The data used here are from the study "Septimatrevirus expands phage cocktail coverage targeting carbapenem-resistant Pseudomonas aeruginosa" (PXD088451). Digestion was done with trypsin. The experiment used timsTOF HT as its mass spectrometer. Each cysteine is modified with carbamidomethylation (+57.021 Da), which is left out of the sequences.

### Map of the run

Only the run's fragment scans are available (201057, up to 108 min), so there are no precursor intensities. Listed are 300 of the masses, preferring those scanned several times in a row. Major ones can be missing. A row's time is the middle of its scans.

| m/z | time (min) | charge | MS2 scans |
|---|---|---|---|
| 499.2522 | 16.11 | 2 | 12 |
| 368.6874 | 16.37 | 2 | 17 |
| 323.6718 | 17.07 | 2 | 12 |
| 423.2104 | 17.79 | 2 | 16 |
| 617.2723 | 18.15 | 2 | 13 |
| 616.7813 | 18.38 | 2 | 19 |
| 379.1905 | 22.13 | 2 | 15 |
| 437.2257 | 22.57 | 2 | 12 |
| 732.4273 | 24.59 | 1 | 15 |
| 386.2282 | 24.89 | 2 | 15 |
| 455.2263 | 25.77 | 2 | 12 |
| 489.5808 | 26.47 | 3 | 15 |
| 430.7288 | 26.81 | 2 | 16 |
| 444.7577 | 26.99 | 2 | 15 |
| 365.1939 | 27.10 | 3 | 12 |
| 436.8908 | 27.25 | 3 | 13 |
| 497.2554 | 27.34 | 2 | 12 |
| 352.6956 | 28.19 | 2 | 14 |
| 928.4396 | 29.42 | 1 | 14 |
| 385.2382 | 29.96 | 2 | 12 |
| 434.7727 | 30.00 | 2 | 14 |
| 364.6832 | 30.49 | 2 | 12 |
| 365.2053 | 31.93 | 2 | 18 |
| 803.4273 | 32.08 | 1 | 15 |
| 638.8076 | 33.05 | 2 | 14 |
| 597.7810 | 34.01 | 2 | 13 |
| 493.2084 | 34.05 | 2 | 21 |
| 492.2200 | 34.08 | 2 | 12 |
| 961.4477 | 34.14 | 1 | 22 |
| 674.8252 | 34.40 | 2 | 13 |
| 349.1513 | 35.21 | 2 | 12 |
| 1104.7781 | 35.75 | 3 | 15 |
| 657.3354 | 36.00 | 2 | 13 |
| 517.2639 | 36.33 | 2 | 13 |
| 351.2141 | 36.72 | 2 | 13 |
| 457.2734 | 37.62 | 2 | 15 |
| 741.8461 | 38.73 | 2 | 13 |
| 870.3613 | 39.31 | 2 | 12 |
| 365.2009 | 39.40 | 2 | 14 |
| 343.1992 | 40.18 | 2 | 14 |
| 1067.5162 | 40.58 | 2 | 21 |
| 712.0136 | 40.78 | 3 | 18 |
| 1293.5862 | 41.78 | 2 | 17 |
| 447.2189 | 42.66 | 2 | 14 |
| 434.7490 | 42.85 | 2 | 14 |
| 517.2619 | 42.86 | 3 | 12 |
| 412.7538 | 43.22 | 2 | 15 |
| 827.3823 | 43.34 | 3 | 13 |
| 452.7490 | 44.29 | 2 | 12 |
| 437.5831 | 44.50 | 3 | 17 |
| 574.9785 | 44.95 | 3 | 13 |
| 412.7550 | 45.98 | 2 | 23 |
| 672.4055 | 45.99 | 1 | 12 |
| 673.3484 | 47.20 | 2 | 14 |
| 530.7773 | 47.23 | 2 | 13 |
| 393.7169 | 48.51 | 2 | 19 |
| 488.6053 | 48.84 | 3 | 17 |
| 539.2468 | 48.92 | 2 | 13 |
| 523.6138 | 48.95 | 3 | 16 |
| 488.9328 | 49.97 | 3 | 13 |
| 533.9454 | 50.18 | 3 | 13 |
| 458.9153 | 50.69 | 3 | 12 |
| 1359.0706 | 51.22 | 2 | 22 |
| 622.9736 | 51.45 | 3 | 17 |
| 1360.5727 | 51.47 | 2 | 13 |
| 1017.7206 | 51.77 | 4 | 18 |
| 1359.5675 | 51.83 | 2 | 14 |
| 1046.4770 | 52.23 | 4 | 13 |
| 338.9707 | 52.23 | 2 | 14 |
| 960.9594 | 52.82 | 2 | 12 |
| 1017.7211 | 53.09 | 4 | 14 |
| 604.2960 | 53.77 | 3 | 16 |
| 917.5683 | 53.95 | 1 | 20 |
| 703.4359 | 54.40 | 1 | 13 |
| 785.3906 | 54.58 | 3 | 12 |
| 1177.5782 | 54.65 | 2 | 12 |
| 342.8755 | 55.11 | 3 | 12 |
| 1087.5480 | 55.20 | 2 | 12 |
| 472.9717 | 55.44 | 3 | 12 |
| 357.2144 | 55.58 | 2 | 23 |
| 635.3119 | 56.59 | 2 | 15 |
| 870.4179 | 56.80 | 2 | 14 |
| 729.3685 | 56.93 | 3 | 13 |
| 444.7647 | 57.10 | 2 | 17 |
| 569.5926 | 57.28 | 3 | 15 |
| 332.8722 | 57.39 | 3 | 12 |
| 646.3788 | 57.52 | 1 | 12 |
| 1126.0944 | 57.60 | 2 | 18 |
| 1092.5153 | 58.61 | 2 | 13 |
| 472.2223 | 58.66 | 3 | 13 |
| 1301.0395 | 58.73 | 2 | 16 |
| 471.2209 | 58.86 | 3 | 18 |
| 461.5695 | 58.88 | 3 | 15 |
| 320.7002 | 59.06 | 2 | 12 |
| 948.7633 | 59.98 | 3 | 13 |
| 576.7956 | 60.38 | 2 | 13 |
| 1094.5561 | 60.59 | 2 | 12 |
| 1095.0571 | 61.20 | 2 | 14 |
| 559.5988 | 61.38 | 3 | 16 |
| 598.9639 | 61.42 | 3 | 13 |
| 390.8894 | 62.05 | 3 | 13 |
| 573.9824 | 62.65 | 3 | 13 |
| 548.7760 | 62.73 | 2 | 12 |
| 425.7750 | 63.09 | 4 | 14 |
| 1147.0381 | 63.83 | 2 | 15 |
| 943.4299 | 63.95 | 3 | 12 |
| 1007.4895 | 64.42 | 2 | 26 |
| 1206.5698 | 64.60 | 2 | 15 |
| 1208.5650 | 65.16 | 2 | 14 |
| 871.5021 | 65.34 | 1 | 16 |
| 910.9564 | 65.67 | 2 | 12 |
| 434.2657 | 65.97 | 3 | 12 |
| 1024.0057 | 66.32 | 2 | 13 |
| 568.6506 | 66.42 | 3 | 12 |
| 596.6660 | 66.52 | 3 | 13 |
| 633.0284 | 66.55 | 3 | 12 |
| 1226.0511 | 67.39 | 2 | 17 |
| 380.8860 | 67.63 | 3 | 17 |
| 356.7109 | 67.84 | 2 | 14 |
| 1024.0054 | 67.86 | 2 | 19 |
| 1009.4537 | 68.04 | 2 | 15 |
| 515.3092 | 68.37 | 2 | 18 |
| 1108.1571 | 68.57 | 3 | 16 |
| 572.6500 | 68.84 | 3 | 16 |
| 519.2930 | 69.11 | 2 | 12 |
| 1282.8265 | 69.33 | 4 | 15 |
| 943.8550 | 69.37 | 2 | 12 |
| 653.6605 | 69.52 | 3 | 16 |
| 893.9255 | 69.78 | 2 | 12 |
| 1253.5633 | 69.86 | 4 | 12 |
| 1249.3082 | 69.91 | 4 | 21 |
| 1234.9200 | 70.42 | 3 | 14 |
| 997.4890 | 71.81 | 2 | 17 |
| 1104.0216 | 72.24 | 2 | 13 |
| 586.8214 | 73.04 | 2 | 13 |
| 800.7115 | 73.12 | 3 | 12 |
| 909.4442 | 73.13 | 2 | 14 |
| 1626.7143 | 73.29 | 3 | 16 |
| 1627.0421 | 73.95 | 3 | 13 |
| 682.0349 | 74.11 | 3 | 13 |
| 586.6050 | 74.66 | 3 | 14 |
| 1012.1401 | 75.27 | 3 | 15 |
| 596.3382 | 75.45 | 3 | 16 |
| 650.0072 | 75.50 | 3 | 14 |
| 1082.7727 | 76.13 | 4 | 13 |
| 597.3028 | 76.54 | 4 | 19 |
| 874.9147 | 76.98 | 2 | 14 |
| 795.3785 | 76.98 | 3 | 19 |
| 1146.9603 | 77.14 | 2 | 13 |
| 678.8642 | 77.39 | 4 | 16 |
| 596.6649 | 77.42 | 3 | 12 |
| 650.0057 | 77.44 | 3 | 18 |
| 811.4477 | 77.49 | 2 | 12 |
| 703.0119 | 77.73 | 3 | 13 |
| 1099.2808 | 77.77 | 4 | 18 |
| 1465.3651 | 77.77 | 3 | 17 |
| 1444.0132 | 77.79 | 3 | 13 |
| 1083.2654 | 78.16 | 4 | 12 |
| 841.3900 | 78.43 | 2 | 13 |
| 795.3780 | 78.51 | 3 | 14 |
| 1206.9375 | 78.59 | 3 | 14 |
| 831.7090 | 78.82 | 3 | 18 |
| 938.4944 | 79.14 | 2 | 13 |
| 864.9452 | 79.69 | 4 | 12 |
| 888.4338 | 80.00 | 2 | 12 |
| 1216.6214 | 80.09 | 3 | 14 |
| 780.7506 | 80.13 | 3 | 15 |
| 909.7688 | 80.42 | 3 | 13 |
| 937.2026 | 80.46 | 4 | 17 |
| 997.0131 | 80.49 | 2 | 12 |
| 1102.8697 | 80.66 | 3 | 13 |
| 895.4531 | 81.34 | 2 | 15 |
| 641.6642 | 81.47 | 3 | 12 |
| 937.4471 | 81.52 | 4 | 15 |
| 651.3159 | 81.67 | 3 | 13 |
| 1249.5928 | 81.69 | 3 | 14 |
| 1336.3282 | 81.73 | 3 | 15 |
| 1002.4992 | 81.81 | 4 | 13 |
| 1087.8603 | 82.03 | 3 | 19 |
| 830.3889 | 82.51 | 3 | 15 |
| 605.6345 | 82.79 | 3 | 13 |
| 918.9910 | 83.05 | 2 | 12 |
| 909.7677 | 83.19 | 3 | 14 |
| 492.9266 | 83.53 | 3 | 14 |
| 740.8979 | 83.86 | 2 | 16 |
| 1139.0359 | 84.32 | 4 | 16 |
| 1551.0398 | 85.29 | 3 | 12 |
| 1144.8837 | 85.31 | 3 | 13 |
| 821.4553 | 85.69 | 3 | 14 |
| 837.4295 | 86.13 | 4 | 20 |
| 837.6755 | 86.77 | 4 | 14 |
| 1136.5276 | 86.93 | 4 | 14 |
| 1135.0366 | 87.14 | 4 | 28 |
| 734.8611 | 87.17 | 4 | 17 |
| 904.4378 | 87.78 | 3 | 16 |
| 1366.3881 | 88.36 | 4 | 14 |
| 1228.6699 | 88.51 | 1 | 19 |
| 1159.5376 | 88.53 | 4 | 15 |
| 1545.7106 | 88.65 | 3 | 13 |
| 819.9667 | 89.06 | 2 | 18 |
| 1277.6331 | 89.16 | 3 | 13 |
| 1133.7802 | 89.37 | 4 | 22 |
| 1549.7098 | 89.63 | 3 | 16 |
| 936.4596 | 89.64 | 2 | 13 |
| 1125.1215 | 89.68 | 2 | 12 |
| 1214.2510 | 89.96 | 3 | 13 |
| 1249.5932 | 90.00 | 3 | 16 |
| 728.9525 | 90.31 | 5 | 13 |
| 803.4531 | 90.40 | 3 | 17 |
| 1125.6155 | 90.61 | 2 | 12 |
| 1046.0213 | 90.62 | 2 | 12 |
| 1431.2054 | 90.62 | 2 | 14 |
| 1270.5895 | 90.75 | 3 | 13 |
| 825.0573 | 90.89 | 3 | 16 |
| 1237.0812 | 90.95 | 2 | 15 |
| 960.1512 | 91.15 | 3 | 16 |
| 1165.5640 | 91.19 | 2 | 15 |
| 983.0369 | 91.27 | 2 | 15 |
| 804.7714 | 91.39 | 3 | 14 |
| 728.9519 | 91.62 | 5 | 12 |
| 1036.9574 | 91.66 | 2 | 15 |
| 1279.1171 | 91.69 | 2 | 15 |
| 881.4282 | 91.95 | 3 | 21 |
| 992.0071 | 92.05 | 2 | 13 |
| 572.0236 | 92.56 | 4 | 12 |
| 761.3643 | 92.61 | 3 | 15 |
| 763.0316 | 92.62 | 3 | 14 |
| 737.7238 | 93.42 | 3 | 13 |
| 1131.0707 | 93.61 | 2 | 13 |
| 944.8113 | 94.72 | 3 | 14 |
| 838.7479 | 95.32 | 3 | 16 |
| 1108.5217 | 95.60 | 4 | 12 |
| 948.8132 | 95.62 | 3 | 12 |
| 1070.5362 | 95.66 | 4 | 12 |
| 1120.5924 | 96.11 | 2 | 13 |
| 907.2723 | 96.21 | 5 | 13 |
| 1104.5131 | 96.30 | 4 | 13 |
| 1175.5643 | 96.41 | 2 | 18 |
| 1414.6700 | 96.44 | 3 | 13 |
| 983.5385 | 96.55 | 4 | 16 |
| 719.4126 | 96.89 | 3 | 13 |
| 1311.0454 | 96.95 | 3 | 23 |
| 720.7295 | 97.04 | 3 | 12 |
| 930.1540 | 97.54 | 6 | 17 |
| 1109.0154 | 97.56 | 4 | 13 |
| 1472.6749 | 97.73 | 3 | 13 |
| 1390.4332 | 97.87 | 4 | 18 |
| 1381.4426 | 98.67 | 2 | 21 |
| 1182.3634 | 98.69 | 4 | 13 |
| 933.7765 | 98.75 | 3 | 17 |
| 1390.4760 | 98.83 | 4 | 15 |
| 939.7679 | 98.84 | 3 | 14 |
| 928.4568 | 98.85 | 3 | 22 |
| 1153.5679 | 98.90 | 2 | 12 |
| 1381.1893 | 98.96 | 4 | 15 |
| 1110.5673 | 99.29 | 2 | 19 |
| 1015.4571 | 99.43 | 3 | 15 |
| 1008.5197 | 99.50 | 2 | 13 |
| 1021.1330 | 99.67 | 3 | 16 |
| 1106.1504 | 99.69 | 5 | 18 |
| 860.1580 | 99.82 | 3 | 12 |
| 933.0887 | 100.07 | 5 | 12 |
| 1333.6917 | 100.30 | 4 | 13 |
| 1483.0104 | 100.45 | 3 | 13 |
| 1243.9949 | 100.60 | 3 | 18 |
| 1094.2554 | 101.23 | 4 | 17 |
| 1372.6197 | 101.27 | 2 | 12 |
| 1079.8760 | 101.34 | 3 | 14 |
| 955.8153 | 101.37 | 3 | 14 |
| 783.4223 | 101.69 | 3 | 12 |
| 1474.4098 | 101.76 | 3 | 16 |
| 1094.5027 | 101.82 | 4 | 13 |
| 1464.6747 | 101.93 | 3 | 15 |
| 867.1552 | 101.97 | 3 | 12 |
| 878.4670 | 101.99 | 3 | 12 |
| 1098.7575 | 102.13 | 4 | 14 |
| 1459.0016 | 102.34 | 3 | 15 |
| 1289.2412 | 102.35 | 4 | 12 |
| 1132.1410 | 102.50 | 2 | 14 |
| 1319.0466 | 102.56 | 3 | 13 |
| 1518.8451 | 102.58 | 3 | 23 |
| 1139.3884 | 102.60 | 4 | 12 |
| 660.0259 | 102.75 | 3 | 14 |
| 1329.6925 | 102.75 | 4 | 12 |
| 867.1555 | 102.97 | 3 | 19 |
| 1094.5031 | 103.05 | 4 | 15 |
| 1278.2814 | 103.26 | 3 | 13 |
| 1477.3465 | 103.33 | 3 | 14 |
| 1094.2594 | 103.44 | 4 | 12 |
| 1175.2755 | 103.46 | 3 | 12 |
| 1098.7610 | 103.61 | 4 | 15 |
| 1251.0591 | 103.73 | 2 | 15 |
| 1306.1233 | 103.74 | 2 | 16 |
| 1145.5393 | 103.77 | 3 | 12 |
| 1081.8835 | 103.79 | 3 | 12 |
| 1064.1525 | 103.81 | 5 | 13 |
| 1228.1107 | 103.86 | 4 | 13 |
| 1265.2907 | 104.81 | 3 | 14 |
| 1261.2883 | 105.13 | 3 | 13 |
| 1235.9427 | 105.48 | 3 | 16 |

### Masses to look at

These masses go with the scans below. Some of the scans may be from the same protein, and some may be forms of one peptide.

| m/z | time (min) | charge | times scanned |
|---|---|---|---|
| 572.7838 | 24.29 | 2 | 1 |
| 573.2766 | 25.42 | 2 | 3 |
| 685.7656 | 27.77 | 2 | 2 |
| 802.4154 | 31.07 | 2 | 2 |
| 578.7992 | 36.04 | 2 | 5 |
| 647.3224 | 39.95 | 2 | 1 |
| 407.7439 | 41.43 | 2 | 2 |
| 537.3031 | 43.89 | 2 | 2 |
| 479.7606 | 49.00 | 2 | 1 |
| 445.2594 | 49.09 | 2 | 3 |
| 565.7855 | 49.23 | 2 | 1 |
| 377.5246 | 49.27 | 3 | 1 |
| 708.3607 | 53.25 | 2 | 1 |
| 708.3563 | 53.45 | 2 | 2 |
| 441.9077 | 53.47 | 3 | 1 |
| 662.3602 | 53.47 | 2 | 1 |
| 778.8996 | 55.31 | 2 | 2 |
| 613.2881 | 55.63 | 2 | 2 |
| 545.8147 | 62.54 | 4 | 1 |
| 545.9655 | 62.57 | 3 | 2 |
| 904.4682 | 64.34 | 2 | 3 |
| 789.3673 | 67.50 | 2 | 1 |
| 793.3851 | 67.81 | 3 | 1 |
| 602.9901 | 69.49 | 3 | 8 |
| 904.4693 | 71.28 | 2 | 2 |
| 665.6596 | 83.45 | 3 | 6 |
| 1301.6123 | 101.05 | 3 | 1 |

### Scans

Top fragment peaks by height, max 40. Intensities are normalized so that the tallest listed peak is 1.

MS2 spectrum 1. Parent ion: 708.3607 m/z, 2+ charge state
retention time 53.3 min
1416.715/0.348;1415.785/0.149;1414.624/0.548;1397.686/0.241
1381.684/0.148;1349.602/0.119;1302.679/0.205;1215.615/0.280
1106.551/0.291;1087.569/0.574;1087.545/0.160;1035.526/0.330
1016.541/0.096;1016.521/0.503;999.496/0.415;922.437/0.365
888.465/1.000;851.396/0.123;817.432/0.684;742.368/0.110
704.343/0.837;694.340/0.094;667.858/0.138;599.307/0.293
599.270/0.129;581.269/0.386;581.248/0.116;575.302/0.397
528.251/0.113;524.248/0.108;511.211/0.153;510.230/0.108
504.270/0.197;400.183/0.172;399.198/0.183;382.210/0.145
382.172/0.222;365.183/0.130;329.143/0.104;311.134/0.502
Match: EAQAQALEADLEK (near certain, 99%)
Peak assignments: 504.270 -> y4, 575.302 -> y5 +A, 704.343 -> y6 +E, 817.432 -> y7 +L, 888.465 -> y8 +A, 1016.521 -> y9 +Q, 1087.569 -> y10 +A, 1215.615 -> y11 +Q, 329.143 -> b3 +EAQ, 400.183 -> b4 +A, 528.251 -> b5 +Q, 599.270 -> b6 +A, 999.496 -> y9-NH3, 599.307 -> y11-H2O²⁺, 311.134 -> b3-H2O, 382.172 -> b4-H2O, 510.230 -> b5-H2O, 511.211 -> b5-NH3, 581.269 -> b6-H2O, 694.340 -> b7-H2O, 399.198 -> internal-AQAQ
Probable co-eluting peptide: NPVAIANNVYADR [z=2] - 382.210 -> b4, 524.248 -> y4, 851.396 -> y7, 922.437 -> y8, 1035.526 -> y9, 1106.551 -> y10, 1302.679 -> y12

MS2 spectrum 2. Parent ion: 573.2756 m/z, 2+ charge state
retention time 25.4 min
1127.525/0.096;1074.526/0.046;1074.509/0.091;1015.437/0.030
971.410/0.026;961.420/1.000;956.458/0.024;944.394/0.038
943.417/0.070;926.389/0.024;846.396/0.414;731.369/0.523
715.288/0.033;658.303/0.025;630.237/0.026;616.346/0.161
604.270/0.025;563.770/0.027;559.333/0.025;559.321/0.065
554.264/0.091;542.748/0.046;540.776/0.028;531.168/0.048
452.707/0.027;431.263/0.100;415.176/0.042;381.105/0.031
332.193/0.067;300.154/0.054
Match: AIDDN(deam)GQVGQK (near certain, 99%)
Peak assignments: 332.193 -> y3 +GQK, 431.263 -> y4 +V, 559.321 -> y5 +Q, 616.346 -> y6 +G, 731.369 -> y7 +N(deam), 846.396 -> y8 +D, 961.420 -> y9 +D, 1074.509 -> y10 +I, 300.154 -> b3 +AID, 415.176 -> b4 +D, 715.288 -> b7 +N(deam)GQ, 943.417 -> y9-H2O, 944.394 -> y9-NH3

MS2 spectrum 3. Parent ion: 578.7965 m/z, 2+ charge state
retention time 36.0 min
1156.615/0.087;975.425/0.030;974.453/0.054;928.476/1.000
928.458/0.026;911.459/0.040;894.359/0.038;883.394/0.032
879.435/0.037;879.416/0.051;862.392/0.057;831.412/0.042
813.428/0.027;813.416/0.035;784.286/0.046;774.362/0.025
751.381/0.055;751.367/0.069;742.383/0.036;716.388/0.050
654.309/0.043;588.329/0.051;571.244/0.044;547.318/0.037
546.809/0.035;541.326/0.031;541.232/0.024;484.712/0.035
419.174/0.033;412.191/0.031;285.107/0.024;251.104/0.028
Match: EVPDQAELQK (very likely, 90%)
Peak assignments: 588.329 -> y5, 716.388 -> y6 +Q, 831.412 -> y7 +D, 928.476 -> y8 +P, 813.416 -> y7-H2O, 911.459 -> y8-NH3, 654.309 -> internal-PDQAEL

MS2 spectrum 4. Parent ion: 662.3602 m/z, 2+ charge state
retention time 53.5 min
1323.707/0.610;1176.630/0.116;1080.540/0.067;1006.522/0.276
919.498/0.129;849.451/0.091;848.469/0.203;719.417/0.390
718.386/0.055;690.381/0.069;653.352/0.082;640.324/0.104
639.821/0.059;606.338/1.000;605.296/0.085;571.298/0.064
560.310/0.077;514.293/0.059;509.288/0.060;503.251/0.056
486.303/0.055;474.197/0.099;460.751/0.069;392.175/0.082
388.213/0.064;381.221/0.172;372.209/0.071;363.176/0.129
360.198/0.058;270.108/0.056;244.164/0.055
Match: FGLSAELPQHPK (near certain, 99%)
Peak assignments: 244.164 -> y2 +PK, 381.221 -> y3 +H, 509.288 -> y4 +Q, 606.338 -> y5 +P, 719.417 -> y6 +L, 848.469 -> y7 +E, 919.498 -> y8 +A, 1006.522 -> y9 +S, 560.310 -> y10²⁺ +L, 1176.630 -> y11 +G, 605.296 -> b6, 718.386 -> b7 +L, 1080.540 -> b10 +PQH, 690.381 -> a7, 653.352 -> parent-H2O²⁺, 1323.707 -> parent, 363.176 -> internal-PQH

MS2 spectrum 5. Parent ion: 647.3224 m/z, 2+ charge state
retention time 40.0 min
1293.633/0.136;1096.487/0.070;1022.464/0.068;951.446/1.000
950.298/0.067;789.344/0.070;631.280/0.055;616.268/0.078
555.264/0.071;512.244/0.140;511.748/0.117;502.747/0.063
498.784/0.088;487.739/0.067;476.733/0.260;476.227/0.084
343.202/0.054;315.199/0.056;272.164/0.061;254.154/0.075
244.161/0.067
Match: unassigned

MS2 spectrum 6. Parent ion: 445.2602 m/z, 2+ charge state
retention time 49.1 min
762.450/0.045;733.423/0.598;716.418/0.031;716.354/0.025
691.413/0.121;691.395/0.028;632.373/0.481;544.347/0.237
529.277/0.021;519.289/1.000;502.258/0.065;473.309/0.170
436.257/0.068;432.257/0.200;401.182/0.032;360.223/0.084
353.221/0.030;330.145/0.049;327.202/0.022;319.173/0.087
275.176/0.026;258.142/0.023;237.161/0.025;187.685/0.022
Match: GVTISLGSR (near certain, 99%)
Peak assignments: 319.173 -> y3 +GSR, 432.257 -> y4 +L, 519.289 -> y5 +S, 632.373 -> y6 +I, 733.423 -> y7 +T, 258.142 -> b3 +GVT, 502.258 -> y5-NH3, 353.221 -> b4-H2O, 436.257 -> parent-H2O²⁺

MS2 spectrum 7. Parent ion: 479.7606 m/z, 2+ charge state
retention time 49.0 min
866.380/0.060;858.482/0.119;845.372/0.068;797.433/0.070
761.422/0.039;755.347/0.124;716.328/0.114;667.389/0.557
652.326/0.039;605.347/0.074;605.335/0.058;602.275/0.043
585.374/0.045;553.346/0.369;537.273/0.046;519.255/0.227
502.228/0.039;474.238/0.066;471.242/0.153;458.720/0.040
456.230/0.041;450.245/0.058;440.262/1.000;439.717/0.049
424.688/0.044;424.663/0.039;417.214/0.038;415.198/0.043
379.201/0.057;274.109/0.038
Match: GSFNLPPAR (very likely, 90%)
Peak assignments: 440.262 -> y4, 553.346 -> y5 +L, 667.389 -> y6 +N, 519.255 -> b5, 797.433 -> y7-NH3, 502.228 -> b5-NH3, 471.242 -> parent-NH3²⁺

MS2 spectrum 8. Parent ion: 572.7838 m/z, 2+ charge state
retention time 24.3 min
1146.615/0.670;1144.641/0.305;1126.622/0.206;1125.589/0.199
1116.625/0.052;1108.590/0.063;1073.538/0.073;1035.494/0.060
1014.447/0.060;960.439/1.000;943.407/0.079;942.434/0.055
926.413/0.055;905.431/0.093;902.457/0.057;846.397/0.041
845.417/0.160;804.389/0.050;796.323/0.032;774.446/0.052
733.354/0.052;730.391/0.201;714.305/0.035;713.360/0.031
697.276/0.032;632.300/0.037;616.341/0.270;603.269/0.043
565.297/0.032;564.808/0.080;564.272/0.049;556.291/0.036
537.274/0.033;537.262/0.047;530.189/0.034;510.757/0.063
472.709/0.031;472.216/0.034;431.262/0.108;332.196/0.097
Compared with scan 2, this peptide measures about 0.98 Da lighter. Shared peaks include that scan's y3, y4 and y6. Shifted by that mass: scan 2's b7 to 714.305, y7 to 730.391, y8 to 845.417, y9 to 960.439, y10 to 1073.538.
Match: AIDDNGQVGQK (near certain, 99%)
Peak assignments: 332.196 -> y3 +GQK, 431.262 -> y4 +V, 616.341 -> y6 +GQ, 730.391 -> y7 +N, 845.417 -> y8 +D, 960.439 -> y9 +D, 1073.538 -> y10 +I, 537.262 -> y10²⁺, 714.305 -> b7, 713.360 -> y7-NH3, 942.434 -> y9-H2O, 943.407 -> y9-NH3, 472.216 -> y9-NH3²⁺, 697.276 -> b7-NH3, 564.272 -> parent-NH3²⁺

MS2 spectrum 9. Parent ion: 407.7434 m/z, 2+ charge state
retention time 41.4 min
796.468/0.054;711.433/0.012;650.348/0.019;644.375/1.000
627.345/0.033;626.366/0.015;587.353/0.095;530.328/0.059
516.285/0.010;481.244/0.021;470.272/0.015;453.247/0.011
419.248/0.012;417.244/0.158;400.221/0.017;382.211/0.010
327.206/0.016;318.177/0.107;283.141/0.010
Match: GLGGIVGNK (near certain, 99%)
Peak assignments: 318.177 -> y3 +GNK, 417.244 -> y4 +V, 530.328 -> y5 +I, 587.353 -> y6 +G, 644.375 -> y7 +G, 400.221 -> y4-NH3, 627.345 -> y7-NH3

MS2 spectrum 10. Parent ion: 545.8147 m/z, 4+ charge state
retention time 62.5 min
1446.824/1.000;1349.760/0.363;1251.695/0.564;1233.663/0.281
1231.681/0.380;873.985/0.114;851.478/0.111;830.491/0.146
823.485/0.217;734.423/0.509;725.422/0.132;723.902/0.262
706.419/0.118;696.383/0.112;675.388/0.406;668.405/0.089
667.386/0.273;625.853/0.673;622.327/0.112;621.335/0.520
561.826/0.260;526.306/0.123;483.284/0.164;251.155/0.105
Match: IHAIGEIPVQAIDRPAVQPR (very likely, 90%)
Peak assignments: 667.386 -> y6, 823.485 -> y7 +R, 526.306 -> y9²⁺ +ID, 561.826 -> y10²⁺ +A, 625.853 -> y11²⁺ +Q, 1349.760 -> y12 +V, 675.388 -> y12²⁺, 1446.824 -> y13 +P, 723.902 -> y13²⁺, 251.155 -> b2 +IH, 621.335 -> b6, 734.423 -> b7 +I, 1233.663 -> y11-NH3

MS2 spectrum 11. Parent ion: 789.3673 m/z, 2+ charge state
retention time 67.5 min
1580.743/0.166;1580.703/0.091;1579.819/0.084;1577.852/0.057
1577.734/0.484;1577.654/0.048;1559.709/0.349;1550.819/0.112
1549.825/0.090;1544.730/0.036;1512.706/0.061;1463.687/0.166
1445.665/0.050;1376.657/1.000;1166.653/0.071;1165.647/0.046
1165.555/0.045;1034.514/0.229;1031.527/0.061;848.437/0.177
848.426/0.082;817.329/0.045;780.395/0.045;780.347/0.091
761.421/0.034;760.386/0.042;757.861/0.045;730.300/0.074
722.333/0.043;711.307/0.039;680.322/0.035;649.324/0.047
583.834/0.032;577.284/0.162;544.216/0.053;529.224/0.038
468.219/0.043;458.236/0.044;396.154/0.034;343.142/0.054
Match: NSPNMWSLASVDEK (near certain, 99%)
Peak assignments: 577.284 -> y5, 848.437 -> y8 +SLA, 1034.514 -> y9 +W, 1165.555 -> y10 +M, 1376.657 -> y12 +PN, 1463.687 -> y13 +S, 544.216 -> b5, 730.300 -> b6 +W, 817.329 -> b7 +S, 680.322 -> y12-NH3²⁺, 1445.665 -> y13-H2O, 396.154 -> b4-NH3, 1577.734 -> parent, 343.142 -> internal-PNM, 529.224 -> internal-PNMW

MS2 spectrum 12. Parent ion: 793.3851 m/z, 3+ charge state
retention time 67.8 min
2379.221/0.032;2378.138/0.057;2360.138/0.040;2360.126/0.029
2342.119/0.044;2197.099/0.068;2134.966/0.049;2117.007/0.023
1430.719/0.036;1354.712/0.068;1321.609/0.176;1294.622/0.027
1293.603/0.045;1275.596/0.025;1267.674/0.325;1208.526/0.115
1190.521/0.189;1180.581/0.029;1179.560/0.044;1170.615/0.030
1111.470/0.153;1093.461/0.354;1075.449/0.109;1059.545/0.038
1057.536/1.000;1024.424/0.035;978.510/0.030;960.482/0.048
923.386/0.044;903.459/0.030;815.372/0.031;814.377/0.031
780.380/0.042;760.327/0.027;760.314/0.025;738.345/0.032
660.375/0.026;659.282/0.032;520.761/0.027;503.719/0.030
Match: N(deam)GSHYVTYTSPLPGNESVMVPK (very likely, 95%)
Peak assignments: 660.375 -> y6, 903.459 -> y8 +NE, 960.482 -> y9 +G, 1057.536 -> y10 +P, 1170.615 -> y11 +L, 1267.674 -> y12 +P, 1354.712 -> y13 +S, 659.282 -> b6, 760.327 -> b7 +T, 923.386 -> b8 +Y, 1111.470 -> b10 +TS, 1208.526 -> b11 +P, 1321.609 -> b12 +L, 738.345 -> b14²⁺ +PG, 2134.966 -> b20, 520.761 -> y10-NH3²⁺, 503.719 -> b9-H2O²⁺, 1093.461 -> b10-H2O, 1190.521 -> b11-H2O, 2378.138 -> parent

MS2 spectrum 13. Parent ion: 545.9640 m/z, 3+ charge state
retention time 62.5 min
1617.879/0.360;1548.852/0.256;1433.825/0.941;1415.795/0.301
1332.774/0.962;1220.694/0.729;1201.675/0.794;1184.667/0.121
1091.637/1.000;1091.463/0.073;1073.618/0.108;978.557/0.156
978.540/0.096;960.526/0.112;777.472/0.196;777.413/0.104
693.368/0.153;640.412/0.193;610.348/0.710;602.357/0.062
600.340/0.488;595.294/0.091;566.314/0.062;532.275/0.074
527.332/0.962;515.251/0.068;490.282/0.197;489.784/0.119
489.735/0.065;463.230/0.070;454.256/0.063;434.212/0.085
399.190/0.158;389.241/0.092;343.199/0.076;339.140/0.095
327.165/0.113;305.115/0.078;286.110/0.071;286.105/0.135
Match: SDTLQISNHLPLAAR (near certain, 99%)
Peak assignments: 527.332 -> y5, 640.412 -> y6 +L, 777.472 -> y7 +H, 389.241 -> y7²⁺, 978.540 -> y9 +SN, 489.784 -> y9²⁺, 1091.637 -> y10 +I, 610.348 -> y11²⁺ +Q, 1332.774 -> y12 +L, 1433.825 -> y13 +T, 1548.852 -> y14 +D, 960.526 -> y9-H2O, 1073.618 -> y10-H2O, 1201.675 -> y11-H2O, 1415.795 -> y13-H2O, 286.105 -> b3-H2O, 399.190 -> b4-H2O, 489.735 -> b9-H2O²⁺, 595.294 -> b11-NH3²⁺, 339.140 -> internal-SNH, 343.199 -> internal-TLQ

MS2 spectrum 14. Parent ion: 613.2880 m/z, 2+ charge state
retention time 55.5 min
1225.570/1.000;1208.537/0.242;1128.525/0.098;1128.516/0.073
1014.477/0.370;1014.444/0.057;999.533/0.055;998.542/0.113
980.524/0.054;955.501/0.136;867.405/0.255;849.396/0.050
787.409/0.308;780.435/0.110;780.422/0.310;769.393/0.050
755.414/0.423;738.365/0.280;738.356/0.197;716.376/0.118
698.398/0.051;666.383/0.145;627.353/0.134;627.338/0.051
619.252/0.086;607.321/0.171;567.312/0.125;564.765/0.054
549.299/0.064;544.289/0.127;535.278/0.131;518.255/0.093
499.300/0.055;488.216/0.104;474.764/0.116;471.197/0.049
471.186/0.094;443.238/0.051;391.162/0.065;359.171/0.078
Match: PNFEMANQFK (near certain, 99%)
Peak assignments: 607.321 -> y5, 738.356 -> y6 +M, 867.405 -> y7 +E, 1014.477 -> y8 +F, 1128.516 -> y9 +N, 564.765 -> y9²⁺, 359.171 -> b3 +PNF, 488.216 -> b4 +E, 619.252 -> b5 +M, 849.396 -> y7-H2O, 471.186 -> b4-NH3, 1225.570 -> parent, 391.162 -> internal-NFE

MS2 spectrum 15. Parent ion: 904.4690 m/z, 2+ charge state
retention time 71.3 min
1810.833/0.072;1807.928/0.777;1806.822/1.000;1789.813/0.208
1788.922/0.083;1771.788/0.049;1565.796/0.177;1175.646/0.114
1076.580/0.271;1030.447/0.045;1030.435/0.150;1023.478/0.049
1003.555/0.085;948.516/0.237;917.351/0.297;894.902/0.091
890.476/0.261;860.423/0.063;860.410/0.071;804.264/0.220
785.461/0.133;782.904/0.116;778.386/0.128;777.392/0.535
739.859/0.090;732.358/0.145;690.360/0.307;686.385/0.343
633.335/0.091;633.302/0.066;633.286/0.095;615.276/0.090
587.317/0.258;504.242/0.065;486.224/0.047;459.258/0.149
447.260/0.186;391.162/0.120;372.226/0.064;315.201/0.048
Match: EIFN(deam)QVQYVVQSGPAK (toss-up, 55%) / EIFNQ(deam)VQYVVQSGPAK (toss-up, 40%)
Peak assignments under the best match: 315.201 -> y3 +PAK, 372.226 -> y4 +G, 459.258 -> y5 +S, 587.317 -> y6 +Q, 686.385 -> y7 +V, 785.461 -> y8 +V, 948.516 -> y9 +Y, 1076.580 -> y10 +Q, 1175.646 -> y11 +V, 1565.796 -> y14 +FN(deam)Q, 633.286 -> b5, 732.358 -> b6 +V, 860.410 -> b7 +Q, 1023.478 -> b8 +Y, 615.276 -> b5-H2O, 1807.928 -> parent, 391.162 -> internal-FN(deam)Q

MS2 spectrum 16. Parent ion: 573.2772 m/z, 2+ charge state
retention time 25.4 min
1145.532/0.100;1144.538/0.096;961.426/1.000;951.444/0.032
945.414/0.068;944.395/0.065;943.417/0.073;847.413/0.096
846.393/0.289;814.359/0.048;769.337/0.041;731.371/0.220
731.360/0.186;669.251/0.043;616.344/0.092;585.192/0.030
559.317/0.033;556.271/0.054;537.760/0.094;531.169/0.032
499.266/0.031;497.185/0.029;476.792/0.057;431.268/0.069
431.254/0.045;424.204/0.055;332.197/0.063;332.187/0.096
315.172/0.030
Same precursor as scan 2 and at about the same time. Recurring here: that scan's y3, y5, y6, y7, y8 and y9.
Match: AIDDN(deam)GQVGQK (near certain, 99%)
Peak assignments: 332.197 -> y3 +GQK, 559.317 -> y5 +QV, 616.344 -> y6 +G, 731.371 -> y7 +N(deam), 846.393 -> y8 +D, 961.426 -> y9 +D, 537.760 -> y10²⁺ +I, 814.359 -> b8, 315.172 -> y3-NH3, 943.417 -> y9-H2O, 944.395 -> y9-NH3

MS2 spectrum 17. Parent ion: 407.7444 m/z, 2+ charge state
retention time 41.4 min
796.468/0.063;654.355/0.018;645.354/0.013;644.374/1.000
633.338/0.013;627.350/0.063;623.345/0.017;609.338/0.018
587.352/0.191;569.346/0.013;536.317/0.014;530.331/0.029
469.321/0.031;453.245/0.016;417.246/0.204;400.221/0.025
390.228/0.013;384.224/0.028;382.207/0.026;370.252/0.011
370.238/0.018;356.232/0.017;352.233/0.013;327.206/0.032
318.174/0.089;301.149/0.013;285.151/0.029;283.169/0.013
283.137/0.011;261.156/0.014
Same precursor as scan 9 and at about the same time. Recurring here: scan 9's y3, y4, y5, y6 and y7.
Match: GLGGIVGNK (near certain, 99%)
Peak assignments: 261.156 -> y2 +NK, 318.174 -> y3 +G, 417.246 -> y4 +V, 530.331 -> y5 +I, 587.352 -> y6 +G, 644.374 -> y7 +G, 301.149 -> y3-NH3, 400.221 -> y4-NH3, 627.350 -> y7-NH3, 536.317 -> b7-H2O, 327.206 -> internal-GGIV, 384.224 -> internal-IVGN

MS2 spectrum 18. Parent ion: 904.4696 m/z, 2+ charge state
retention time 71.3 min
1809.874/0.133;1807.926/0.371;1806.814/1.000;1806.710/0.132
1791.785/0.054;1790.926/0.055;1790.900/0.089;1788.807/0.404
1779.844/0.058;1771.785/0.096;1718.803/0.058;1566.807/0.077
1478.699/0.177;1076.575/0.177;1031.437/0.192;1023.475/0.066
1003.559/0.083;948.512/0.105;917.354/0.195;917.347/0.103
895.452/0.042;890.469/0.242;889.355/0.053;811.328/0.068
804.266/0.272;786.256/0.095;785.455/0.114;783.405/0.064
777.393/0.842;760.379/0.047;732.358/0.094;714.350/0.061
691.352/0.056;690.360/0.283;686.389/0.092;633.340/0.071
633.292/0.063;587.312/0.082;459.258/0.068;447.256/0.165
Match: EIFN(deam)QVQYVVQSGPAK (very likely, 85%) / EIFNQ(deam)VQYVVQSGPAK (long shot, 10%)
Peak assignments under the best match: 459.258 -> y5, 587.312 -> y6 +Q, 686.389 -> y7 +V, 785.455 -> y8 +V, 948.512 -> y9 +Y, 1076.575 -> y10 +Q, 783.405 -> y14²⁺, 633.292 -> b5, 732.358 -> b6 +V, 1023.475 -> b8 +QY, 714.350 -> b6-H2O, 895.452 -> parent-H2O²⁺, 1807.926 -> parent

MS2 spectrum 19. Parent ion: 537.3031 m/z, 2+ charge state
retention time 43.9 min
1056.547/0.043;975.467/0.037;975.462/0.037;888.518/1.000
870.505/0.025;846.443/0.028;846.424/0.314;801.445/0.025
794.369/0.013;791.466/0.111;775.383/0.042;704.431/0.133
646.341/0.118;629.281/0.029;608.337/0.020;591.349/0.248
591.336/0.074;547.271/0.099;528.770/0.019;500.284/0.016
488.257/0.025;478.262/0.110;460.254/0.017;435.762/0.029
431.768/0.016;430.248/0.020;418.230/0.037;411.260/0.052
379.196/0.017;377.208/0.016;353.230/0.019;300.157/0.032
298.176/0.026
Match: GQPSILTTTR (near certain, 99%)
Peak assignments: 478.262 -> y4, 591.349 -> y5 +L, 704.431 -> y6 +I, 791.466 -> y7 +S, 888.518 -> y8 +P, 460.254 -> y4-H2O, 870.505 -> y8-H2O, 435.762 -> y8-H2O²⁺, 500.284 -> y9-NH3²⁺, 298.176 -> internal-PSI, 411.260 -> internal-PSIL
Probable co-eluting peptide: VEAEVEAEAK [z=2] - 300.157 -> b3, 418.230 -> y4, 547.271 -> y5, 646.341 -> y6, 775.383 -> y7, 846.424 -> y8, 975.467 -> y9

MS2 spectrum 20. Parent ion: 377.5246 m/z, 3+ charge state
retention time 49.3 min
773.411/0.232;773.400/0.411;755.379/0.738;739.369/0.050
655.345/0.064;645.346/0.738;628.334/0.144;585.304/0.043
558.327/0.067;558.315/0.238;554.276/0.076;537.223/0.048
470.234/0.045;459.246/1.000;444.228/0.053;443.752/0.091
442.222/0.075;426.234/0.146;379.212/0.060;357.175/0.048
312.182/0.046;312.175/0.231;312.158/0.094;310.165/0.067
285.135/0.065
Match: EDIQSVFHR (near certain, 99%)
Peak assignments: 312.175 -> y2 +HR, 459.246 -> y3 +F, 558.315 -> y4 +V, 645.346 -> y5 +S, 773.411 -> y6 +Q, 443.752 -> y7²⁺ +I, 442.222 -> y3-NH3, 285.135 -> internal-FH, 357.175 -> internal-DIQ

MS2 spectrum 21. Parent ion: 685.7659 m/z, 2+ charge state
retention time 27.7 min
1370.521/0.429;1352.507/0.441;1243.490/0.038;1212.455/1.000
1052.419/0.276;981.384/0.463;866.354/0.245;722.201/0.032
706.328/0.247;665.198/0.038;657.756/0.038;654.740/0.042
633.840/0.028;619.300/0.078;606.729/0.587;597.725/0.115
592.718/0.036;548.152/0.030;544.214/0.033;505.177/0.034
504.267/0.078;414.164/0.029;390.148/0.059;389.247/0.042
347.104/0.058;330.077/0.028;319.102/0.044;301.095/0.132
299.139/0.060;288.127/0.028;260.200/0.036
Match: GTCADCSDDELK (near certain, 99%)
Peak assignments: 260.200 -> y2 +LK, 504.267 -> y4 +DE, 619.300 -> y5 +D, 706.328 -> y6 +S, 866.354 -> y7 +C, 981.384 -> y8 +D, 1052.419 -> y9 +A, 1212.455 -> y10 +C, 606.729 -> y10²⁺, 319.102 -> b3 +GTC, 390.148 -> b4 +A, 505.177 -> b5 +D, 665.198 -> b6 +C, 597.725 -> y10-H2O²⁺, 301.095 -> b3-H2O, 1370.521 -> parent, 347.104 -> internal-CAD

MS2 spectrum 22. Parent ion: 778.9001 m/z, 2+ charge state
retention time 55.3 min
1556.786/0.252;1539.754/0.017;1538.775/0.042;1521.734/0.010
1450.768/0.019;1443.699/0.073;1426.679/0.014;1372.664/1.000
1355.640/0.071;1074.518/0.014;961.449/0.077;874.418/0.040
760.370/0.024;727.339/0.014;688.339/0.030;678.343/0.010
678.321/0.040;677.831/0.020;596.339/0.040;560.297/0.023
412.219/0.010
Match: LAPNSLSNAEAWQR (near certain, 99%)
Peak assignments: 560.297 -> y4, 760.370 -> y6 +AE, 874.418 -> y7 +N, 961.449 -> y8 +S, 1074.518 -> y9 +L, 1372.664 -> y12 +PNS, 1443.699 -> y13 +A, 596.339 -> b6, 1355.640 -> y12-NH3, 677.831 -> y12-H2O²⁺, 678.321 -> y12-NH3²⁺, 1426.679 -> y13-NH3, 1556.786 -> parent, 412.219 -> internal-PNSL

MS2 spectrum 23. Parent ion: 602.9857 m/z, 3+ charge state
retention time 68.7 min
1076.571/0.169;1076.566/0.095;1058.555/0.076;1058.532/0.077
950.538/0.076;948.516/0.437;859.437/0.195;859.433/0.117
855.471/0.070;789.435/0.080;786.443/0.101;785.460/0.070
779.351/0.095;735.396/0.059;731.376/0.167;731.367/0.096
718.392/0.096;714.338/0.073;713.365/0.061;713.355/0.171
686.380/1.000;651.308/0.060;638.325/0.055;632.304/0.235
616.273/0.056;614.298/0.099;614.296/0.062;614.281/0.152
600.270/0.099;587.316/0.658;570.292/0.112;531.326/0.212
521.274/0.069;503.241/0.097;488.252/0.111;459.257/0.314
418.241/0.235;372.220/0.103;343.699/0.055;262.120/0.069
Relative to scan 18, this peptide measures about 0.99 Da lighter. The peaks in common include scan 18's y5, y6, y7, y8, y9 and y10. Moved by the same mass: that scan's b5 to 632.304, b6 to 731.376.
Match: EIFNQVQYVVQSGPAK (near certain, 99%)
Peak assignments: 372.220 -> y4, 459.257 -> y5 +S, 587.316 -> y6 +Q, 686.380 -> y7 +V, 343.699 -> y7²⁺, 785.460 -> y8 +V, 948.516 -> y9 +Y, 1076.571 -> y10 +Q, 632.304 -> b5, 731.376 -> b6 +V, 859.433 -> b7 +Q, 570.292 -> y6-NH3, 1058.555 -> y10-H2O, 614.296 -> b5-H2O, 713.365 -> b6-H2O, 714.338 -> b6-NH3, 262.120 -> internal-FN

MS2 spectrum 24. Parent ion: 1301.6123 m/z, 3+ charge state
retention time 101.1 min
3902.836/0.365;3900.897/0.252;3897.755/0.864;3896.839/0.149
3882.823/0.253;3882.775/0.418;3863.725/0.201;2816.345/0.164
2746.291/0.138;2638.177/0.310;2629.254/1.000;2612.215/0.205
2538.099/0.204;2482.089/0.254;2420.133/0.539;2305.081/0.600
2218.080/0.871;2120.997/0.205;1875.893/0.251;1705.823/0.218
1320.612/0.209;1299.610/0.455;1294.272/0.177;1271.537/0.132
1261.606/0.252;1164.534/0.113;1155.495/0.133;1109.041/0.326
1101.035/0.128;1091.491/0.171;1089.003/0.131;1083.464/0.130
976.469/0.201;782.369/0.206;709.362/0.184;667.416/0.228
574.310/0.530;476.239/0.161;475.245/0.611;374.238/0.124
Match: unassigned

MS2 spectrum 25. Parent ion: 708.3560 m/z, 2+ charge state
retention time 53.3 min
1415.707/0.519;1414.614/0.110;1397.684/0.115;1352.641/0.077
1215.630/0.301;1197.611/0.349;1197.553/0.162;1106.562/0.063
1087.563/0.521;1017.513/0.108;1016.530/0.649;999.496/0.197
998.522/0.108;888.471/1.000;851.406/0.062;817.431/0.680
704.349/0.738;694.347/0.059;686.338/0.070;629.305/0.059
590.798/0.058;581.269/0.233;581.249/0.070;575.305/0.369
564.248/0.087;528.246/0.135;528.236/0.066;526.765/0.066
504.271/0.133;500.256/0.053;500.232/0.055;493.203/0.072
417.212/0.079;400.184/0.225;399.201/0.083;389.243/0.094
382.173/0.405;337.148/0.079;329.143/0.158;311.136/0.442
The same precursor as scan 1 and at about the same time. Shared peaks include that scan's y4, y5, y6, y7, y8, y9, y10 and y11.
Match: EAQAQALEADLEK (near certain, 99%)
Peak assignments: 389.243 -> y3 +LEK, 504.271 -> y4 +D, 575.305 -> y5 +A, 704.349 -> y6 +E, 817.431 -> y7 +L, 888.471 -> y8 +A, 1016.530 -> y9 +Q, 1087.563 -> y10 +A, 1215.630 -> y11 +Q, 329.143 -> b3 +EAQ, 400.184 -> b4 +A, 528.246 -> b5 +Q, 686.338 -> y6-H2O, 998.522 -> y9-H2O, 999.496 -> y9-NH3, 500.256 -> y9-NH3²⁺, 1197.611 -> y11-H2O, 311.136 -> b3-H2O, 382.173 -> b4-H2O, 581.269 -> b6-H2O, 694.347 -> b7-H2O, 1415.707 -> parent, 399.201 -> internal-AQAQ

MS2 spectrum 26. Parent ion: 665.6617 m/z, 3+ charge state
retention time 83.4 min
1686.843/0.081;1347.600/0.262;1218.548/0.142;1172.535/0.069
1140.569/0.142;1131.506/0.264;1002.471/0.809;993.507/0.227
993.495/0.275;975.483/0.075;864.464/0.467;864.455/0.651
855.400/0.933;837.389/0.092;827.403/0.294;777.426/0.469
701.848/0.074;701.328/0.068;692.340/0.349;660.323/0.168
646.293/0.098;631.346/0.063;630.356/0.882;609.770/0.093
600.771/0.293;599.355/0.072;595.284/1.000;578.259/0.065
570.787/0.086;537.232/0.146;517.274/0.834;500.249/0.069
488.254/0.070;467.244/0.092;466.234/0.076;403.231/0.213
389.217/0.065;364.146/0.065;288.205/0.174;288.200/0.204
Match: THNLEPYFESFINN(deam)LR (near certain, 98%)
Source protein: Keratin, type II cytoskeletal 1 (KRT1, P04264, Homo sapiens) (or a close relative), a common contaminant
Peak assignments: 288.205 -> y2 +LR, 403.231 -> y3 +N(deam), 517.274 -> y4 +N, 630.356 -> y5 +I, 777.426 -> y6 +F, 389.217 -> y6²⁺, 864.455 -> y7 +S, 993.495 -> y8 +E, 1140.569 -> y9 +F, 570.787 -> y9²⁺, 466.234 -> b4, 595.284 -> b5 +E, 692.340 -> b6 +P, 855.400 -> b7 +Y, 1002.471 -> b8 +F, 1131.506 -> b9 +E, 1218.548 -> b10 +S, 609.770 -> b10²⁺, 500.249 -> y4-NH3, 975.483 -> y8-H2O, 488.254 -> y8-H2O²⁺, 578.259 -> b5-NH3, 837.389 -> b7-H2O, 600.771 -> b10-H2O²⁺, 1347.600 -> b11-H2O, 827.403 -> a7, 537.232 -> internal-EPYF

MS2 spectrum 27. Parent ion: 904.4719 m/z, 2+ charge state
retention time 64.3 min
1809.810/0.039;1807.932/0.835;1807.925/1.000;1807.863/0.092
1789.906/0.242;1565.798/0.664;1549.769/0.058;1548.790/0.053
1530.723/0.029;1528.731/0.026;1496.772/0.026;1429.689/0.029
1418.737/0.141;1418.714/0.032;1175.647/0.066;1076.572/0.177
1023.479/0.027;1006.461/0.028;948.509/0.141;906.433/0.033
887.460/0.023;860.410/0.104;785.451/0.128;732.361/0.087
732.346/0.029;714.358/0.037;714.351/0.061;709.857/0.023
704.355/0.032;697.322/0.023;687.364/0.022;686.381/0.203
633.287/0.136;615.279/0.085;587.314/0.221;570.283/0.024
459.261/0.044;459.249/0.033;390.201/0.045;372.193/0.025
The same precursor as scan 18, but 7 min earlier. Shared peaks include that scan's b6, b8, y5, y6, y7, y8, y9 and y10.
Match: EIFN(deam)QVQYVVQSGPAK (likely, 80%) / EIFNQ(deam)VQYVVQSGPAK (long shot, 15%)
Peak assignments under the best match: 459.261 -> y5, 587.314 -> y6 +Q, 686.381 -> y7 +V, 785.451 -> y8 +V, 948.509 -> y9 +Y, 1076.572 -> y10 +Q, 1175.647 -> y11 +V, 1418.737 -> y13 +N(deam)Q, 709.857 -> y13²⁺, 1565.798 -> y14 +F, 390.201 -> b3 +EIF, 633.287 -> b5 +N(deam)Q, 732.361 -> b6 +V, 860.410 -> b7 +Q, 1023.479 -> b8 +Y, 570.283 -> y6-NH3, 1548.790 -> y14-NH3, 372.193 -> b3-H2O, 615.279 -> b5-H2O, 714.351 -> b6-H2O, 1006.461 -> b8-NH3, 1418.714 -> b12-H2O, 1807.925 -> parent

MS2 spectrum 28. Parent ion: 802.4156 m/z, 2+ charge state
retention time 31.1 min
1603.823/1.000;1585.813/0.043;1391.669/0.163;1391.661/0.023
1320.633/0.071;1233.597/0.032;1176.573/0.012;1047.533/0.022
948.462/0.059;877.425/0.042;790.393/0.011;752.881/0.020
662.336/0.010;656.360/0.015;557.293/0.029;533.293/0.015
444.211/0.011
Match: VIASGEVASQEEKEK (near certain, 99%)
Peak assignments: 533.293 -> y4, 662.336 -> y5 +E, 790.393 -> y6 +Q, 877.425 -> y7 +S, 948.462 -> y8 +A, 1047.533 -> y9 +V, 1176.573 -> y10 +E, 1233.597 -> y11 +G, 1320.633 -> y12 +S, 1391.661 -> y13 +A, 752.881 -> y14²⁺ +I, 557.293 -> b6, 656.360 -> b7 +V, 1603.823 -> parent

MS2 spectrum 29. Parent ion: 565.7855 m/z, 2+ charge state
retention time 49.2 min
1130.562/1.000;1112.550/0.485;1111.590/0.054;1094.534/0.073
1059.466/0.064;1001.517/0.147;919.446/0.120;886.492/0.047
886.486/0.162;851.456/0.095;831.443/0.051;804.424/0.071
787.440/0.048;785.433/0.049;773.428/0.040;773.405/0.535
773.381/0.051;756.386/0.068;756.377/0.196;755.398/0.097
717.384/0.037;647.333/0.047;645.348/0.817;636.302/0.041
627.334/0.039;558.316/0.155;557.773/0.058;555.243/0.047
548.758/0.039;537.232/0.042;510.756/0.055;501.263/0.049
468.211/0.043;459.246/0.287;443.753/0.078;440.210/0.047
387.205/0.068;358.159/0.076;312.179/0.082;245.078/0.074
Same neutral mass as scan 20, at another charge and at about the same time. Recurring here: scan 20's y2, y3, y4, y5, y6 and y7²⁺.
Match: EDIQSVFHR (near certain, 99%)
Peak assignments: 312.179 -> y2 +HR, 459.246 -> y3 +F, 558.316 -> y4 +V, 645.348 -> y5 +S, 773.405 -> y6 +Q, 387.205 -> y6²⁺, 886.486 -> y7 +I, 443.753 -> y7²⁺, 1001.517 -> y8 +D, 501.263 -> y8²⁺, 245.078 -> b2 +ED, 358.159 -> b3 +I, 627.334 -> y5-H2O, 755.398 -> y6-H2O, 756.377 -> y6-NH3, 468.211 -> b4-H2O, 555.243 -> b5-H2O, 1130.562 -> parent

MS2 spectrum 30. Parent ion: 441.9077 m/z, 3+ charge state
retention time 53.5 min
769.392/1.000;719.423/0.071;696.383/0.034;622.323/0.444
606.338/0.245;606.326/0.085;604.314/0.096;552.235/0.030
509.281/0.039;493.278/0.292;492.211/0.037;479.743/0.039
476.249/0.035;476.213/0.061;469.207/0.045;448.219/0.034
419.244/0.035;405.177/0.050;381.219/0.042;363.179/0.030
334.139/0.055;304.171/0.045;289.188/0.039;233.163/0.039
The same neutral mass as scan 4, in a different charge state and at about the same time. The peaks in common include that scan's y3, y4, y5 and y6.
Match: FGLSAELPQHPK (very likely, 90%)
Peak assignments: 381.219 -> y3 +HPK, 509.281 -> y4 +Q, 606.338 -> y5 +P, 719.423 -> y6 +L, 476.249 -> b5

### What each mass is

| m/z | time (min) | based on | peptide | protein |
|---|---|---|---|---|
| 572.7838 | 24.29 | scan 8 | AIDDNGQVGQK | - |
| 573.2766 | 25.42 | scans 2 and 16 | AIDDN(deam)GQVGQK | - |
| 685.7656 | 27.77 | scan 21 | GTCADCSDDELK | - |
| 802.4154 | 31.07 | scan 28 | VIASGEVASQEEKEK | - |
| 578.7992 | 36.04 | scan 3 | EVPDQAELQK | - |
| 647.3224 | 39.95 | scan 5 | not assigned | - |
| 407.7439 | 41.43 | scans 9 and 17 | GLGGIVGNK | - |
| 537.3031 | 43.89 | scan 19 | GQPSILTTTR | - |
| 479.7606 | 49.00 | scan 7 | GSFNLPPAR | - |
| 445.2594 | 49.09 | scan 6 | GVTISLGSR | - |
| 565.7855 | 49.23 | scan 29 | EDIQSVFHR | - |
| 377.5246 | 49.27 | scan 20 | EDIQSVFHR | - |
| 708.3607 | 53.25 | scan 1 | EAQAQALEADLEK | - |
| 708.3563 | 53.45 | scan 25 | EAQAQALEADLEK | - |
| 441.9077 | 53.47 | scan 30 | FGLSAELPQHPK | - |
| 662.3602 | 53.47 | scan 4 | FGLSAELPQHPK | - |
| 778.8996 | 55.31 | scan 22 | LAPNSLSNAEAWQR | - |
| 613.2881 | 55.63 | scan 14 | PNFEMANQFK | - |
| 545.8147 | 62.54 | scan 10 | IHAIGEIPVQAIDRPAVQPR | - |
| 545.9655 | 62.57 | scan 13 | SDTLQISNHLPLAAR | - |
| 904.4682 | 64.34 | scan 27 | EIFN(deam)QVQYVVQSGPAK (site uncertain) | - |
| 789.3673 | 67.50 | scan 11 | NSPNMWSLASVDEK | - |
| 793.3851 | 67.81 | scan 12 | N(deam)GSHYVTYTSPLPGNESVMVPK | - |
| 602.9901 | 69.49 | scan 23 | EIFNQVQYVVQSGPAK | - |
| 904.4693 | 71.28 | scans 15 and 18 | EIFN(deam)QVQYVVQSGPAK (site uncertain) | - |
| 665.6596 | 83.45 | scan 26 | THNLEPYFESFINN(deam)LR | KRT1 of Homo sapiens (or a close relative), a contaminant |
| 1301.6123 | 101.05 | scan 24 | not assigned | - |